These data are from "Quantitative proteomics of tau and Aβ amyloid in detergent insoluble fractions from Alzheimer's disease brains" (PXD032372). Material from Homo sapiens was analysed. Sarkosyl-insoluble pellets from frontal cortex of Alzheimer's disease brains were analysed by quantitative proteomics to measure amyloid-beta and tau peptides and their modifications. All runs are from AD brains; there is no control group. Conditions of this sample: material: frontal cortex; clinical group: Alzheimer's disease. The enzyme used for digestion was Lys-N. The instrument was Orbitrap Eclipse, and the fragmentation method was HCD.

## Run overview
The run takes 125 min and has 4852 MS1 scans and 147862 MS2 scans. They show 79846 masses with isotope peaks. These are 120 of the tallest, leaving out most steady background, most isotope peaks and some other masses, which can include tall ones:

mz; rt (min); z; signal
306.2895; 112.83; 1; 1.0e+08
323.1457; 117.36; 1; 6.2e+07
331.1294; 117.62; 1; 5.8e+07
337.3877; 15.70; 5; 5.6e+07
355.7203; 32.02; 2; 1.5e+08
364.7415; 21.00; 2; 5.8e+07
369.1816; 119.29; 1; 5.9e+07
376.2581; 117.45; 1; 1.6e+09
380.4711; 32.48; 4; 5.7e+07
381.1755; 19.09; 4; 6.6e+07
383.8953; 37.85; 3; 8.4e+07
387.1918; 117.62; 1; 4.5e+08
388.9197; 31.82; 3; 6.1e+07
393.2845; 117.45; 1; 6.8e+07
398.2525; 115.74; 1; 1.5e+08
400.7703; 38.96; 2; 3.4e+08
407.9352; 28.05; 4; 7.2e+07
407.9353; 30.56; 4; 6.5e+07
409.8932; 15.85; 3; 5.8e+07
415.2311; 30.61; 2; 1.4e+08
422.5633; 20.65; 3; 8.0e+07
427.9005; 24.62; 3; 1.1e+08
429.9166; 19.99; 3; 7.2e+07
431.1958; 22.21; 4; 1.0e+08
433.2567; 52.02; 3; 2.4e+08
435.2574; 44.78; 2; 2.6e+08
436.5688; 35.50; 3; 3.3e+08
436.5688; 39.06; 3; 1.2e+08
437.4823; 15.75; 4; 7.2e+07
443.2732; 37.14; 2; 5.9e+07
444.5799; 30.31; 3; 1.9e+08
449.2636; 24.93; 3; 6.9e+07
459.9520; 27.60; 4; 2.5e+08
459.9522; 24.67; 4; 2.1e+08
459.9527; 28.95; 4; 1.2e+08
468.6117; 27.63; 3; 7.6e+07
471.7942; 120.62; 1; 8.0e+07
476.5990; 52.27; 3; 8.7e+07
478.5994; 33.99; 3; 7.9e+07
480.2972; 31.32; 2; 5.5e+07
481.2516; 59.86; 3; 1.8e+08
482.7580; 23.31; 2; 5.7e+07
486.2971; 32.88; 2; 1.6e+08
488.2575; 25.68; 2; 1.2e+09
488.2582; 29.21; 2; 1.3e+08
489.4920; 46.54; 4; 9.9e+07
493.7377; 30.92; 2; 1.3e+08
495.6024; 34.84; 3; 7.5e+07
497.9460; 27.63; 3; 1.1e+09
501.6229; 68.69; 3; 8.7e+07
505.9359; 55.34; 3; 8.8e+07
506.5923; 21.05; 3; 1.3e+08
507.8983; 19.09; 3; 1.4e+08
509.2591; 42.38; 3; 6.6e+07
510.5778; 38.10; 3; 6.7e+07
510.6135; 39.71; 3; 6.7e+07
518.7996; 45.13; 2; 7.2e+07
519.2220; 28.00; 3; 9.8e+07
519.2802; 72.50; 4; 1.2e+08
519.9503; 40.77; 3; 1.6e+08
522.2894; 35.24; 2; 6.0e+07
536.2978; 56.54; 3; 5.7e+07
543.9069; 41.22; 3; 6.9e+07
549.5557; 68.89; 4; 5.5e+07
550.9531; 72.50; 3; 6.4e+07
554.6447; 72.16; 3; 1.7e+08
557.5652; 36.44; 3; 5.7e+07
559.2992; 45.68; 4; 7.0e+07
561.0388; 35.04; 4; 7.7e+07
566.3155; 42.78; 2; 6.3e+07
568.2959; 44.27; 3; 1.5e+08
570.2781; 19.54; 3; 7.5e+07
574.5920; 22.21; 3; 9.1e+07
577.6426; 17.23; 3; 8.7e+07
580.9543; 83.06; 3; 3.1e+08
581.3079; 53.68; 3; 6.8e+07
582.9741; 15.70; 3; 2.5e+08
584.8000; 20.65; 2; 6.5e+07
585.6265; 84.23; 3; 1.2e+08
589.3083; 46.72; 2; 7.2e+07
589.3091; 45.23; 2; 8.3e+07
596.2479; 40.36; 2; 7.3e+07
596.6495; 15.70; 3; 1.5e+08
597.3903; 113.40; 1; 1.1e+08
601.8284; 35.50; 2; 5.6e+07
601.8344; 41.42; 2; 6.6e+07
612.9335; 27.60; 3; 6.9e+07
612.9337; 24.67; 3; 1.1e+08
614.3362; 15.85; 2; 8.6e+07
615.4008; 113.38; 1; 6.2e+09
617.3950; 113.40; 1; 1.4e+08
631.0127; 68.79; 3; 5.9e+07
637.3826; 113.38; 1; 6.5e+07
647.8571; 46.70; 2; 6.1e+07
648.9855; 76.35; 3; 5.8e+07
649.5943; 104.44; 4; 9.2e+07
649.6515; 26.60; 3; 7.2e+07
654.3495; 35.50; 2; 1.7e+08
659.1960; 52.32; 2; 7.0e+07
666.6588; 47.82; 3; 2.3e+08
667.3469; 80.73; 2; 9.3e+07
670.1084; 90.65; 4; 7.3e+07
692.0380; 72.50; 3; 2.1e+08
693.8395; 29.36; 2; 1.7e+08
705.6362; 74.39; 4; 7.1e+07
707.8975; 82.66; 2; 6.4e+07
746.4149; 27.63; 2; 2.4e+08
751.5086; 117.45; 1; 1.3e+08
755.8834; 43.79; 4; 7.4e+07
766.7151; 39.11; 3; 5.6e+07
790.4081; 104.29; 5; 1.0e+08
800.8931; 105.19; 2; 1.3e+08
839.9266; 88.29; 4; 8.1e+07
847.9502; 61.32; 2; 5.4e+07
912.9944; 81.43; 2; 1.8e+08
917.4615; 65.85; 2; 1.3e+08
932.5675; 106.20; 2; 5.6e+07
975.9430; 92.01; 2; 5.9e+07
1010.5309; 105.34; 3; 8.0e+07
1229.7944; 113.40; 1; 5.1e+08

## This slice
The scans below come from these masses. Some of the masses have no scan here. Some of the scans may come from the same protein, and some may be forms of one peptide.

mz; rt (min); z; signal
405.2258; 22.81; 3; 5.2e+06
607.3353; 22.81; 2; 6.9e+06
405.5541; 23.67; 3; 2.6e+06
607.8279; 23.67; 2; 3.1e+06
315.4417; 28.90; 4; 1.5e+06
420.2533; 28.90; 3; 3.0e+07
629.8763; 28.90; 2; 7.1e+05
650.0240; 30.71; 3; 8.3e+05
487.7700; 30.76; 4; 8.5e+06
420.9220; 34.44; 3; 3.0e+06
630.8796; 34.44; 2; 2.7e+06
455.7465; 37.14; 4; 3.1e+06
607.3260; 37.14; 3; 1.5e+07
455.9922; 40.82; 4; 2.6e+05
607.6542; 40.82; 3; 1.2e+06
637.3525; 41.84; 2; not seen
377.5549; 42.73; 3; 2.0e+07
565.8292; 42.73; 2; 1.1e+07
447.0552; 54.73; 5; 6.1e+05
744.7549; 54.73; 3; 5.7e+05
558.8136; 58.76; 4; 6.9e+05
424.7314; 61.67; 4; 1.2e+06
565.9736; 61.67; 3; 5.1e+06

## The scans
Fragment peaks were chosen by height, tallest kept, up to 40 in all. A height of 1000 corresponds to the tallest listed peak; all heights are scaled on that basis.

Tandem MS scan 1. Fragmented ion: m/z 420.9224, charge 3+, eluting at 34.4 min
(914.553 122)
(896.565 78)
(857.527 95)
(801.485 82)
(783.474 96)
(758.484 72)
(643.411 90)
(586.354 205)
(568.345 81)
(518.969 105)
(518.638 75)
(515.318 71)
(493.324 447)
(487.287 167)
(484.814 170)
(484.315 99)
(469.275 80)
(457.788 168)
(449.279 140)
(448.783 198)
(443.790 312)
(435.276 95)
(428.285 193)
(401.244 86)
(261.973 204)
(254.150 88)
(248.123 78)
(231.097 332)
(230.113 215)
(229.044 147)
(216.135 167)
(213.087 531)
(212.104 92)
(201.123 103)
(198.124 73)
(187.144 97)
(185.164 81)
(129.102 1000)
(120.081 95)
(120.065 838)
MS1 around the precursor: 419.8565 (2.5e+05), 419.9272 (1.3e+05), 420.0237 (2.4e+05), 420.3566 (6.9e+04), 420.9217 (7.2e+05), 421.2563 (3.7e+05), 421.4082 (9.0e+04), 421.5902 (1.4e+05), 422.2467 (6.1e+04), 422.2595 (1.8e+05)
Likeliest peptide: KSLVSKGTLVQT
Certainty: almost certain
Protein: Histone H1.4 (H1-4, P10412) (or a close relative)
Peak annotations:
y1 120.065
b2-H2O 198.124
internal SL 201.123
b2 216.135
y2-H2O 230.113
y2-NH3 231.097
y2 248.123
b8^2+ 401.244
b4 428.285
b9-H2O^2+ 448.783
b9-NH3^2+ 449.279
b9^2+ 457.788
b5 515.318
b6 643.411
b8-H2O 783.474
b8 801.485
b9-H2O 896.565
b9 914.553

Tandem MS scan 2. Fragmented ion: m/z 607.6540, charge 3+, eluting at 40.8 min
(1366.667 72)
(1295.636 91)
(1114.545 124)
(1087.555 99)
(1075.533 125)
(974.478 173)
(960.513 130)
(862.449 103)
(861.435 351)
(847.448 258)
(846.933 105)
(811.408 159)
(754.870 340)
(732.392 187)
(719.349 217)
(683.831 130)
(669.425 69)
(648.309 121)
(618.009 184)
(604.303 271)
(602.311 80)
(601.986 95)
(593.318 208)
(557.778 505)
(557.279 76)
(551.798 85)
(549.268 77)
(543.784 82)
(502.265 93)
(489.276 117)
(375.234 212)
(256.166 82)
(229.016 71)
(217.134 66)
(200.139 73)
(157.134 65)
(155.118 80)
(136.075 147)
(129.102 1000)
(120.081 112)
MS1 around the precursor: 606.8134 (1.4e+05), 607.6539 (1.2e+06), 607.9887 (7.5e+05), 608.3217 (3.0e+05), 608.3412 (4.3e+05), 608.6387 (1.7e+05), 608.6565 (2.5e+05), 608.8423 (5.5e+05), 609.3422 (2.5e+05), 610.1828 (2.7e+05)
Likeliest peptide: KALAAAGYDVEKN[+0.9840]NSRI
Certainty: highly likely
Runners-up: KALAAAGYDVEKNN[+0.9840]SRI, less likely
Protein: Histone H1.4 (H1-4, P10412) (or a close relative)
Peak annotations (best match):
immonium Y 136.075
b2 200.139
internal ALA 256.166
y3 375.234
y4 489.276
precursor-NH3^3+ 601.986
y5 604.303
y11^2+ 648.309
y12^2+ 683.831
y13^2+ 719.349
y6 732.392
y14^2+ 754.870
y15^2+ 811.408
y16^2+ 846.933
b9 861.435
b10 960.513
y9 1075.533
y11 1295.636
y12 1366.667

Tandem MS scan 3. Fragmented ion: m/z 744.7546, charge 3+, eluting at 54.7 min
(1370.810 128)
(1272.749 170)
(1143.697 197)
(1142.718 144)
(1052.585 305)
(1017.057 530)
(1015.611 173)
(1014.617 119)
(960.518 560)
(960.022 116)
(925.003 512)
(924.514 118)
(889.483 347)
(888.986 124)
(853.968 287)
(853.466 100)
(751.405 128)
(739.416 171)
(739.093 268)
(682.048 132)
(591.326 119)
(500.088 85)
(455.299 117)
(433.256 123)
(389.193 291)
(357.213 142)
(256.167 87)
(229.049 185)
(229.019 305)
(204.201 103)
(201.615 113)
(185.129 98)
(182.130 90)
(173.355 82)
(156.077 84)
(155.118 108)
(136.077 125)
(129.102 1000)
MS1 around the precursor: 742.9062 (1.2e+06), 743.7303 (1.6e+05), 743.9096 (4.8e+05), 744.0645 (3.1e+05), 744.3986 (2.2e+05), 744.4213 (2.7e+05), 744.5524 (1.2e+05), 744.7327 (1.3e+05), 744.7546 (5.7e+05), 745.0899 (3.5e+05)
Likeliest peptide: KALAAAGYDVEKNNSRIKLGL isolated at M+1
Certainty: about even
Runners-up: KALAAAGYDVEKNNSRIKLGI isolated at M+1, less likely
Protein: Histone H1.4 (H1-4, P10412) (or a close relative)
Peak annotations (best match):
immonium Y 136.077
b2-H2O 182.130
internal ALA 256.167
internal VEK 357.213
b5 455.299
y15^2+ 853.466
y15^2+ isotope 853.968
y16^2+ 888.986
y16^2+ isotope 889.483
y17^2+ 924.514
y18^2+ 960.022
b10 960.518
y9 1014.617
y10 1142.718
y12 1370.810

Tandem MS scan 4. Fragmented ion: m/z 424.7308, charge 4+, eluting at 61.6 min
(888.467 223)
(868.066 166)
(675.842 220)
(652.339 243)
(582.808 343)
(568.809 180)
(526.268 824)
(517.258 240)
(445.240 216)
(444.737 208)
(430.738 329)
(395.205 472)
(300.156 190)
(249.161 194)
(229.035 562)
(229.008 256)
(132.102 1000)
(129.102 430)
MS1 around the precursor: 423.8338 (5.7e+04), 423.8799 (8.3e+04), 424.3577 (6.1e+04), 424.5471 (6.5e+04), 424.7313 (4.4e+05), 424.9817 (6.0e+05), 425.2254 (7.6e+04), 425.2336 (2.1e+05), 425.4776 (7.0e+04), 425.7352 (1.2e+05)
Likeliest peptide: KALSDHHVYLEGTLL
Certainty: almost certain
Protein: Fructose-bisphosphate aldolase C (ALDOC, P09972)
Peak annotations:
y1 132.102
internal LEG 300.156
b7^2+ 395.205
b8^2+ 444.737
b8^2+ isotope 445.240
b9-H2O^2+ 517.258
b9^2+ 526.268
b10^2+ 582.808
b6 652.339
b12^2+ 675.842
b8 888.467

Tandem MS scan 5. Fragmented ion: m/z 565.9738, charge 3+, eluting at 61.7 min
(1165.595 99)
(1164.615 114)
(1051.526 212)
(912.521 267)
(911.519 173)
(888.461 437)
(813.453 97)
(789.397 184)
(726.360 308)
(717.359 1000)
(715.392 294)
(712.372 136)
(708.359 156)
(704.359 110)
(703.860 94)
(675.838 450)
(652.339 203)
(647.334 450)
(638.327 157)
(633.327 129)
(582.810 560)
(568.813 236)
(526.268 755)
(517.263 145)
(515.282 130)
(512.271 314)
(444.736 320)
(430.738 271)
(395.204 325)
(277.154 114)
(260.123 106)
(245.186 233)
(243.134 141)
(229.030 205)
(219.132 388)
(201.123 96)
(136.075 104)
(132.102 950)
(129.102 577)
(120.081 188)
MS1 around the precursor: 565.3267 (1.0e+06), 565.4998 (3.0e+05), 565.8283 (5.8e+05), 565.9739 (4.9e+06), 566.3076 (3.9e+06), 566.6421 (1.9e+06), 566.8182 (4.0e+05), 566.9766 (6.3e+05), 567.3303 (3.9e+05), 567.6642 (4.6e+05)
The same neutral mass as scan 4, at another charge and at about the same time. Recurring here: scan 4's b6, b7^2+, b8, b8^2+, b9^2+, b10^2+, b12^2+ and y1.
Likeliest peptide: KALSDHHVYLEGTLL
Certainty: almost certain
Protein: Fructose-bisphosphate aldolase C (ALDOC, P09972)
Peak annotations:
y1 132.102
immonium Y 136.075
internal LS 201.123
internal LE 243.134
y2 245.186
internal YL 277.154
b7^2+ 395.204
b8^2+ 444.736
b5 515.282
b9-H2O^2+ 517.263
b9^2+ 526.268
b10^2+ 582.810
b11-H2O^2+ 638.327
b11^2+ 647.334
b6 652.339
b12^2+ 675.838
b13-H2O^2+ 717.359
b13^2+ 726.360
b7 789.397
b8 888.461
b9 1051.526
b10 1164.615

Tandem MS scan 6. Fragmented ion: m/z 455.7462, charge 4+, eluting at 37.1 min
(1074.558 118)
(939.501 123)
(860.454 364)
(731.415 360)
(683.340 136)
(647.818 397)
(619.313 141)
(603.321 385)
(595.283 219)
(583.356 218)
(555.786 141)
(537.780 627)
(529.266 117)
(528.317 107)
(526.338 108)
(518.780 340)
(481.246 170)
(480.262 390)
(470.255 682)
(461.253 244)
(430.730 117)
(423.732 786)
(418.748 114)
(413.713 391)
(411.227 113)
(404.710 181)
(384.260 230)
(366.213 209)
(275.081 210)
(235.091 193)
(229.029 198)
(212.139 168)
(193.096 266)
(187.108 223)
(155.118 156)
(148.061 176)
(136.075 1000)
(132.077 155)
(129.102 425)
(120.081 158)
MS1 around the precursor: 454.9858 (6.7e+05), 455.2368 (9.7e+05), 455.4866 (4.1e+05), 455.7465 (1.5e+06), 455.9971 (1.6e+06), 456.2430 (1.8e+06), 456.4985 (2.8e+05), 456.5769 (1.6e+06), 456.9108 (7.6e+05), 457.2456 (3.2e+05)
Relative to scan 2, this peptide measures about 0.98 Da lighter. Moved by the same mass, divided by the ion's charge: scan 2's y5 to 603.321, y6 to 731.415, y9 to 1074.558, y11^2+ to 647.818, y12^2+ to 683.340.
Likeliest peptide: KALAAAGYDVEKNNSRI
Certainty: almost certain
Protein: Histone H1.4 (H1-4, P10412) (or a close relative)
Peak annotations:
immonium Y 136.075
y6^2+ 366.213
b4 384.260
y7^2+ 430.730
y8^2+ 480.262
b6 526.338
y9-NH3^2+ 529.266
y9^2+ 537.780
b7 583.356
y5 603.321
y10^2+ 619.313
y11^2+ 647.818
y12^2+ 683.340
y6 731.415
y7 860.454
y9 1074.558

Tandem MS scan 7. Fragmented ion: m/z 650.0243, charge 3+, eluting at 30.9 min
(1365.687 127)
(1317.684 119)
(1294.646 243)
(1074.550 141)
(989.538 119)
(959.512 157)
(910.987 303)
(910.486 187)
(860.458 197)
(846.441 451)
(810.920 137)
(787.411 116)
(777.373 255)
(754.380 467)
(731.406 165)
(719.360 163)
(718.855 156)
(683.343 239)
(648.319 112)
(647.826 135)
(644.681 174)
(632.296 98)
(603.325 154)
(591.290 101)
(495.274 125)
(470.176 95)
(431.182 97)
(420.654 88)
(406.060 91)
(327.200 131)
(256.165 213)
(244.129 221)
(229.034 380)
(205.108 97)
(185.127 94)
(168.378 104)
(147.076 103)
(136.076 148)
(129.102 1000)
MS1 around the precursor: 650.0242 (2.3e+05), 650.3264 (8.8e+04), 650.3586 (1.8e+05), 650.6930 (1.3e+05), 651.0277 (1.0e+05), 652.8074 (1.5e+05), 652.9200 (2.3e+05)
Relative to scan 6, this peptide measures about 128.10 Da heavier. Recurring here: that scan's y5, y6, y7, y9, y11^2+ and y12^2+.
Likeliest peptide: KKALAAAGYDVEKNNSRI
Certainty: almost certain
Protein: Histone H1.4 (H1-4, P10412) (or a close relative)
Peak annotations:
b2^2+ 129.102
immonium Y 136.076
internal AL 185.127
internal ALA 256.165
internal ALAA 327.200
b10^2+ 495.274
y5 603.325
y11^2+ 647.826
y12^2+ 683.343
y13^2+ 718.855
y13^2+ isotope 719.360
y6 731.406
y14^2+ 754.380
b15^2+ 787.411
y15^2+ 810.920
y16^2+ 846.441
y7 860.458
y17^2+ 910.486
y17^2+ isotope 910.987
y8 959.512
b10 989.538
y9 1074.550
y11 1294.646
y12 1365.687

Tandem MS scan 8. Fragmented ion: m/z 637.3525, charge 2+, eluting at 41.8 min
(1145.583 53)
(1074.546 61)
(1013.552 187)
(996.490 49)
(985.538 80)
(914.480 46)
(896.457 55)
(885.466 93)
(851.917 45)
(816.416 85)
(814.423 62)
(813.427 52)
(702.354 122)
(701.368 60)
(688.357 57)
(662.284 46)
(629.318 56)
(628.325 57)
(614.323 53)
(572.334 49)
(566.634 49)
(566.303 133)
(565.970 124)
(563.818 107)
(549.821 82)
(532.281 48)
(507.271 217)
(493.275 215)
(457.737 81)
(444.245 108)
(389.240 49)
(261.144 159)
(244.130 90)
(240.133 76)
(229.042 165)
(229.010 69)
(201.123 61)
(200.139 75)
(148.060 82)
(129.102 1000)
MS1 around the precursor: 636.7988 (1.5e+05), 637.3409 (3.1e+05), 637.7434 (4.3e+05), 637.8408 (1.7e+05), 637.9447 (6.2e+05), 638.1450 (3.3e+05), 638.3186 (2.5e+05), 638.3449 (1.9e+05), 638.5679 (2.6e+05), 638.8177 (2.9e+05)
Likeliest peptide: KQLTEDVAKLE
Certainty: almost certain
Protein: Deubiquitinase OTUD6B (OTUD6B, Q8N6M0)
Peak annotations:
y1 148.060
b2-NH3 240.133
y2 261.144
y3 389.240
b10^2+ 563.818
b7 814.423
b8 885.466
b9 1013.552
y10 1145.583

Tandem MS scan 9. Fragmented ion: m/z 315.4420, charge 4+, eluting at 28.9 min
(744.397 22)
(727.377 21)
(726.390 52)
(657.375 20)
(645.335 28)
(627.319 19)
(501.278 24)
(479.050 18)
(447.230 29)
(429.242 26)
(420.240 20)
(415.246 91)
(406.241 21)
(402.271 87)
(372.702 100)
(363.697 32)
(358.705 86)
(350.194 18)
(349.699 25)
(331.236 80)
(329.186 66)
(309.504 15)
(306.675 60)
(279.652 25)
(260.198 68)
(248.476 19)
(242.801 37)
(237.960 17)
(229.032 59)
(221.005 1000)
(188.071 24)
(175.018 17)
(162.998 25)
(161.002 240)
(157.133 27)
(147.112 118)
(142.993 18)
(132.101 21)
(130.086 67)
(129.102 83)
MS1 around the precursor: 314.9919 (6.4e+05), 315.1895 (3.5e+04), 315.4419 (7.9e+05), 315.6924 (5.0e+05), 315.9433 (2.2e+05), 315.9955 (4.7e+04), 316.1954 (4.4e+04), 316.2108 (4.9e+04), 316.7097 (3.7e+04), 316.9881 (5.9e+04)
Likeliest peptide: KERSGVSLAALK
Certainty: almost certain
Protein: Histone H1.4 (H1-4, P10412) (or a close relative)
Peak annotations:
y1-H2O 129.102
y1-NH3 130.086
y1 147.112
y2 260.198
b5^2+ 279.652
b6^2+ 329.186
y3 331.236
b7-H2O^2+ 363.697
b7^2+ 372.702
y4 402.271
b8-H2O^2+ 420.240
b8^2+ 429.242
b4 501.278
b6 657.375
b7-H2O 726.390
b7-NH3 727.377
b7 744.397

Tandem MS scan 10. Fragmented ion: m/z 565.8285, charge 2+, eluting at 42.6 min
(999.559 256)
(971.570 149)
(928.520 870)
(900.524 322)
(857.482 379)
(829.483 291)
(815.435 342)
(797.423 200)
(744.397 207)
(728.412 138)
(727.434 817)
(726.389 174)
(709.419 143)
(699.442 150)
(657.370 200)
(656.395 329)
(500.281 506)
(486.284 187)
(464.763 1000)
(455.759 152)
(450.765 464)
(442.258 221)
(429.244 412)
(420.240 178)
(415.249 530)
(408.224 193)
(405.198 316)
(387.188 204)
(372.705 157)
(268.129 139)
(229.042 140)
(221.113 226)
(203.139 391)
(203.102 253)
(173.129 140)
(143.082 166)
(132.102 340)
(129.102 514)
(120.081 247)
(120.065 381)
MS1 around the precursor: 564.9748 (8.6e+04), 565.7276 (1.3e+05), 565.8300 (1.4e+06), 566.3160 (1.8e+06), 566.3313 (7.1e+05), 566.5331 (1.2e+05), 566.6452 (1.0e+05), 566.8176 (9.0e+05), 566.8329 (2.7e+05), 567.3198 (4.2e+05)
Compared with scan 9, this peptide measures about 128.10 Da lighter. Shared peaks include that scan's b6, b7, b7^2+ and b8^2+. Shifted by that mass: scan 9's y2 to 132.102 (y1 here), y3 to 203.139 (y2 here).
Likeliest peptide: KERSGVSLAAL
Certainty: almost certain
Protein: Histone H1.4 (H1-4, P10412) (or a close relative)
Peak annotations:
y1 132.102
internal AA 143.082
y2 203.139
b7^2+ 372.705
b8-H2O^2+ 420.240
b8^2+ 429.244
b9-H2O^2+ 455.759
b9^2+ 464.763
b10^2+ 500.281
b6 657.370
b7-H2O 726.389
b7 744.397
a8 829.483
b8 857.482
a9 900.524
b9 928.520
b10 999.559

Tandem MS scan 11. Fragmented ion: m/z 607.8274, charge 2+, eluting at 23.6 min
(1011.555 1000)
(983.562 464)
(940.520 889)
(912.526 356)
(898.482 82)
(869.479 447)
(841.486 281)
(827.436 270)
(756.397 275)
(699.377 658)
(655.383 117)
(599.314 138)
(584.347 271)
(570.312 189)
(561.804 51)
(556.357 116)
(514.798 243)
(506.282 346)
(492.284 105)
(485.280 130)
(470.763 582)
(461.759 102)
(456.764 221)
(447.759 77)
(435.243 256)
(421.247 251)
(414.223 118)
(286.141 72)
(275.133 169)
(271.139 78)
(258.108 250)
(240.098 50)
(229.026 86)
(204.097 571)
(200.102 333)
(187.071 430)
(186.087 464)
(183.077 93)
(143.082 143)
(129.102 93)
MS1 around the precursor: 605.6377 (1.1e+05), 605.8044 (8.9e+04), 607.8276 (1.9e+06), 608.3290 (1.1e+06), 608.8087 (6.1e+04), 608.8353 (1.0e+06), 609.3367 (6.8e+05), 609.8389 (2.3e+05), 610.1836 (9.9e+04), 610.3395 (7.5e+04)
Likeliest peptide: KRAEVN[+0.9840]GLAAQG
Certainty: almost certain
Protein: Fructose-bisphosphate aldolase C (ALDOC, P09972)
Peak annotations:
internal AA 143.082
y2-H2O 186.087
y2-NH3 187.071
internal AQ 200.102
y2 204.097
y3-NH3 258.108
internal AAQ 271.139
y3 275.133
internal N[+0.9840]GL 286.141
b8^2+ 435.243
b9-H2O^2+ 461.759
b9^2+ 470.763
b4 485.280
b10^2+ 506.282
a5 556.357
b11-NH3^2+ 561.804
b11^2+ 570.312
b5 584.347
precursor-NH3^2+ 599.314
b6 699.377
b7 756.397
a8 841.486
b8 869.479
a9 912.526
b9 940.520
a10 983.562
b10 1011.555

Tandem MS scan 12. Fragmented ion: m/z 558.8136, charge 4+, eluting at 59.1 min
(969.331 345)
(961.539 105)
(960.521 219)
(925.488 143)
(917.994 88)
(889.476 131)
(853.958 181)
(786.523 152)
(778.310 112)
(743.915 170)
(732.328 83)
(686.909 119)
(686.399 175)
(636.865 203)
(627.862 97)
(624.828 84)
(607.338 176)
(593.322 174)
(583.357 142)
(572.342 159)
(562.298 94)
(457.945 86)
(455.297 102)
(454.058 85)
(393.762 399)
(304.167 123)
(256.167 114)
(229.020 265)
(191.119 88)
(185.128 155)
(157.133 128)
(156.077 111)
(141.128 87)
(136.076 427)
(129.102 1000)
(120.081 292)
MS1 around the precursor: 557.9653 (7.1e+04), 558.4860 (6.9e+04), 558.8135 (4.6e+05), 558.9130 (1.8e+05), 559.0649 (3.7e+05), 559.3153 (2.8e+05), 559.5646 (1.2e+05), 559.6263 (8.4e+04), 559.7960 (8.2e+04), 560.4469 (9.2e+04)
Against scan 2, the neutral mass is about 411.29 Da heavier. Shared peaks include that scan's b10. Shifted by that mass, divided by the ion's charge: that scan's y3 to 786.523 (y7 here), y11^2+ to 853.958 (y15^2+ here), y12^2+ to 889.476 (y16^2+ here).
Likeliest peptide: KALAAAGYDVEKNN[+0.9840]SRIKLGL
Certainty: highly likely
Protein: Histone H1.4 (H1-4, P10412) (or a close relative)
Peak annotations:
immonium Y 136.076
internal AL-CO 157.133
internal AL 185.128
internal ALA 256.167
y7^2+ 393.762
b5 455.297
y12^3+ 457.945
y10^2+ 572.342
b7 583.357
y16^3+ 593.322
y11-H2O^2+ 627.862
y11^2+ 636.865
y12^2+ 686.399
y13^2+ 743.915
y7 786.523
y15^2+ 853.958
y16^2+ 889.476
b10 960.521

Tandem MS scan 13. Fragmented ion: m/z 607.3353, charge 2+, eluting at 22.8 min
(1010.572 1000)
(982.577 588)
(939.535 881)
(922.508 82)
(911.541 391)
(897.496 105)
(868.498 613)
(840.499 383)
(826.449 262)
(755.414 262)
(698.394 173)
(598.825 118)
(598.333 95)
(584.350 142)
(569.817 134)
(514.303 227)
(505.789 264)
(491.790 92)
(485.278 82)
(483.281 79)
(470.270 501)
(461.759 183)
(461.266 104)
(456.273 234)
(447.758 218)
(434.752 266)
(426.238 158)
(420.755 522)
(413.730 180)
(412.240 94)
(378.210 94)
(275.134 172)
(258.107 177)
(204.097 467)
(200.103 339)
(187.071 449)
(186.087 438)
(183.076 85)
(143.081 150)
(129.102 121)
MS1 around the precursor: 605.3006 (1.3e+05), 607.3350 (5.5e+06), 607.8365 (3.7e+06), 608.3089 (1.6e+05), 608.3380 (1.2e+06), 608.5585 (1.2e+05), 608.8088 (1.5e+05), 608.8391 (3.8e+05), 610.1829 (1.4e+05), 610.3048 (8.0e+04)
Against scan 11, this peptide measures about 0.98 Da lighter. Recurring here: scan 11's b4, b5, y2 and y3. Moved by the same mass, divided by the ion's charge: scan 11's b6 to 698.394, b7 to 755.414, b8 to 868.498, b8^2+ to 434.752, b9 to 939.535.
Likeliest peptide: KRAEVNGLAAQG
Certainty: almost certain
Protein: Fructose-bisphosphate aldolase C (ALDOC, P09972)
Peak annotations:
internal AA 143.081
y2-H2O 186.087
y2-NH3 187.071
internal AQ 200.103
y2 204.097
y3-NH3 258.107
y3 275.134
b7^2+ 378.210
b8-NH3^2+ 426.238
b8^2+ 434.752
b9-H2O^2+ 461.266
b9-NH3^2+ 461.759
b9^2+ 470.270
b4 485.278
b10^2+ 505.789
b11^2+ 569.817
b5 584.350
precursor-H2O^2+ 598.333
precursor-NH3^2+ 598.825
b6 698.394
b7 755.414
a8 840.499
b8 868.498
a9 911.541
b9-NH3 922.508
b9 939.535
a10 982.577
b10 1010.572

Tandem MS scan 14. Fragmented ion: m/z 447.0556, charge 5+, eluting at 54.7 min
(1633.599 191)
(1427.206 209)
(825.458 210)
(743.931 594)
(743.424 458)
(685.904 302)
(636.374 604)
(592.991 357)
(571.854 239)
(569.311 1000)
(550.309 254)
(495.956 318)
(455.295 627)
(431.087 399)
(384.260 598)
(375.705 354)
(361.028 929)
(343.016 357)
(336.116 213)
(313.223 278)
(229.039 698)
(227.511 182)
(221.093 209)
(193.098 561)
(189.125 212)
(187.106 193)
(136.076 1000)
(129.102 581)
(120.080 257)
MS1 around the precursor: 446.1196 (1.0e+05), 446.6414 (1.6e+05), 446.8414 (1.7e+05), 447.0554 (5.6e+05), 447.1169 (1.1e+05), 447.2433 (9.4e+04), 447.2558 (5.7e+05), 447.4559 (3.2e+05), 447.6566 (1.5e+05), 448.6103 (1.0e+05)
Against scan 12, this peptide measures about 0.98 Da lighter. Recurring here: that scan's b5. Moved by the same mass, divided by the ion's charge: that scan's y10^2+ to 571.854, y11^2+ to 636.374, y12^2+ to 685.904, y13^2+ to 743.424, y16^3+ to 592.991.
Likeliest peptide: KALAAAGYDVEKNNSRIKLGL
Certainty: more likely than not
Runners-up: KALAAAGYDVEKNNSRIKLGI, less likely
Protein: Histone H1.4 (H1-4, P10412) (or a close relative)
Peak annotations (best match):
immonium Y 136.076
y2 189.125
internal GY-CO 193.098
internal GY 221.093
b3 313.223
internal GYD 336.116
b4 384.260
b5 455.295
y13^3+ 495.956
y14^3+ 550.309
y15^3+ 569.311
y10^2+ 571.854
y16^3+ 592.991
y11^2+ 636.374
y12^2+ 685.904
y13^2+ 743.424
y13^2+ isotope 743.931

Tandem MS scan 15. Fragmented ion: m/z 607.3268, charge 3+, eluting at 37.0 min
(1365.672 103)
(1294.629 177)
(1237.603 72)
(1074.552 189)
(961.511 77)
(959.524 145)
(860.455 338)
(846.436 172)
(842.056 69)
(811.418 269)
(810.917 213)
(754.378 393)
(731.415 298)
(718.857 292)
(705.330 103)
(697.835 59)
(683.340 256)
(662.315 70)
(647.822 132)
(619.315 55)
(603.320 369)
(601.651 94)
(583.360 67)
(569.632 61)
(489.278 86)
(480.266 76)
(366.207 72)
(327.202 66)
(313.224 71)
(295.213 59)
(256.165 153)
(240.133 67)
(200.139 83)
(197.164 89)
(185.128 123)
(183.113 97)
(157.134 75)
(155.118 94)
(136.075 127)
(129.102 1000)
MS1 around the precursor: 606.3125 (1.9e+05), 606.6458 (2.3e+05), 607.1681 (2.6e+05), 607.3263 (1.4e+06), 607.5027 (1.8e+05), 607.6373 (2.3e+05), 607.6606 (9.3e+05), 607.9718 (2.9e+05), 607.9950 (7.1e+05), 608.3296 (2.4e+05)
Same neutral mass as scan 6, in a different charge state and at about the same time. Recurring here: scan 6's y6, y6^2+, y7, y8^2+, y9, y10^2+, y11^2+ and y12^2+.
Likeliest peptide: KALAAAGYDVEKNNSRI
Certainty: almost certain
Protein: Histone H1.4 (H1-4, P10412) (or a close relative)
Peak annotations:
immonium Y 136.075
internal AL-CO 157.134
b2-NH3 183.113
internal AL 185.128
b2 200.139
internal ALA 256.165
b3-H2O 295.213
b3 313.224
internal ALAA 327.202
y6^2+ 366.207
y8^2+ 480.266
y4 489.278
b7 583.360
precursor-NH3^3+ 601.651
y5 603.320
y10^2+ 619.315
y11^2+ 647.822
y12^2+ 683.340
y13^2+ 718.857
y6 731.415
y14^2+ 754.378
y15^2+ 810.917
y15^2+ isotope 811.418
y16^2+ 846.436
y7 860.455
y8 959.524
y9 1074.552
y10 1237.603
y11 1294.629
y12 1365.672

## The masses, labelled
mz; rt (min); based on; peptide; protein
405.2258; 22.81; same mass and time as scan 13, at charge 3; KRAEVNGLAAQG; ALDOC
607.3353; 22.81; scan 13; KRAEVNGLAAQG; ALDOC
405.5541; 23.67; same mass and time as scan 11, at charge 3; KRAEVN[+0.9840]GLAAQG; ALDOC
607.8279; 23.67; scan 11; KRAEVN[+0.9840]GLAAQG; ALDOC
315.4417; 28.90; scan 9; KERSGVSLAALK; H1-4 (or a close relative)
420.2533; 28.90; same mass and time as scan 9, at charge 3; KERSGVSLAALK; H1-4 (or a close relative)
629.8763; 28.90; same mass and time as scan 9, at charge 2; KERSGVSLAALK; H1-4 (or a close relative)
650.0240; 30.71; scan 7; KKALAAAGYDVEKNNSRI; H1-4 (or a close relative)
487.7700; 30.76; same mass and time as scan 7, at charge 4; KKALAAAGYDVEKNNSRI; H1-4 (or a close relative)
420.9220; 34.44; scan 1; KSLVSKGTLVQT; H1-4 (or a close relative)
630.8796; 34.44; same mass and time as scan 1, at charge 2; KSLVSKGTLVQT; H1-4 (or a close relative)
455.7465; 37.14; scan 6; KALAAAGYDVEKNNSRI; H1-4 (or a close relative)
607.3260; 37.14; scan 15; KALAAAGYDVEKNNSRI; H1-4 (or a close relative)
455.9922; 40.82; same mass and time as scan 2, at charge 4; KALAAAGYDVEKN[+0.9840]NSRI (site uncertain); H1-4 (or a close relative)
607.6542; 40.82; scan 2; KALAAAGYDVEKN[+0.9840]NSRI (site uncertain); H1-4 (or a close relative)
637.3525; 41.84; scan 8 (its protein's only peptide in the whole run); KQLTEDVAKLE; OTUD6B (rests on one peptide)
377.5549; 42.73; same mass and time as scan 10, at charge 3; KERSGVSLAAL; H1-4 (or a close relative)
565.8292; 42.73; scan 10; KERSGVSLAAL; H1-4 (or a close relative)
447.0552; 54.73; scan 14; KALAAAGYDVEKNNSRIKLGL (I or L uncertain); H1-4 (or a close relative)
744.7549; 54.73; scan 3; KALAAAGYDVEKNNSRIKLGL isolated at M+1 (I or L uncertain); H1-4 (or a close relative)
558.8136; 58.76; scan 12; KALAAAGYDVEKNN[+0.9840]SRIKLGL; H1-4 (or a close relative)
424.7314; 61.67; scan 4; KALSDHHVYLEGTLL; ALDOC
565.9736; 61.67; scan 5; KALSDHHVYLEGTLL; ALDOC

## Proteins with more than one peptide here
- Scans 1, 2, 3, 6, 7, 9, 10, 12, 14 and 15: 6 peptides of Histone H1.4 (H1-4, P10412). These scans cover residues 52-96 of its 219 residues. Each could also come from a close relative.
- Scans 4, 5, 11 and 13: 2 peptides of Fructose-bisphosphate aldolase C (ALDOC, P09972). These scans cover residues 215-229 and 330-341 of its 364 residues.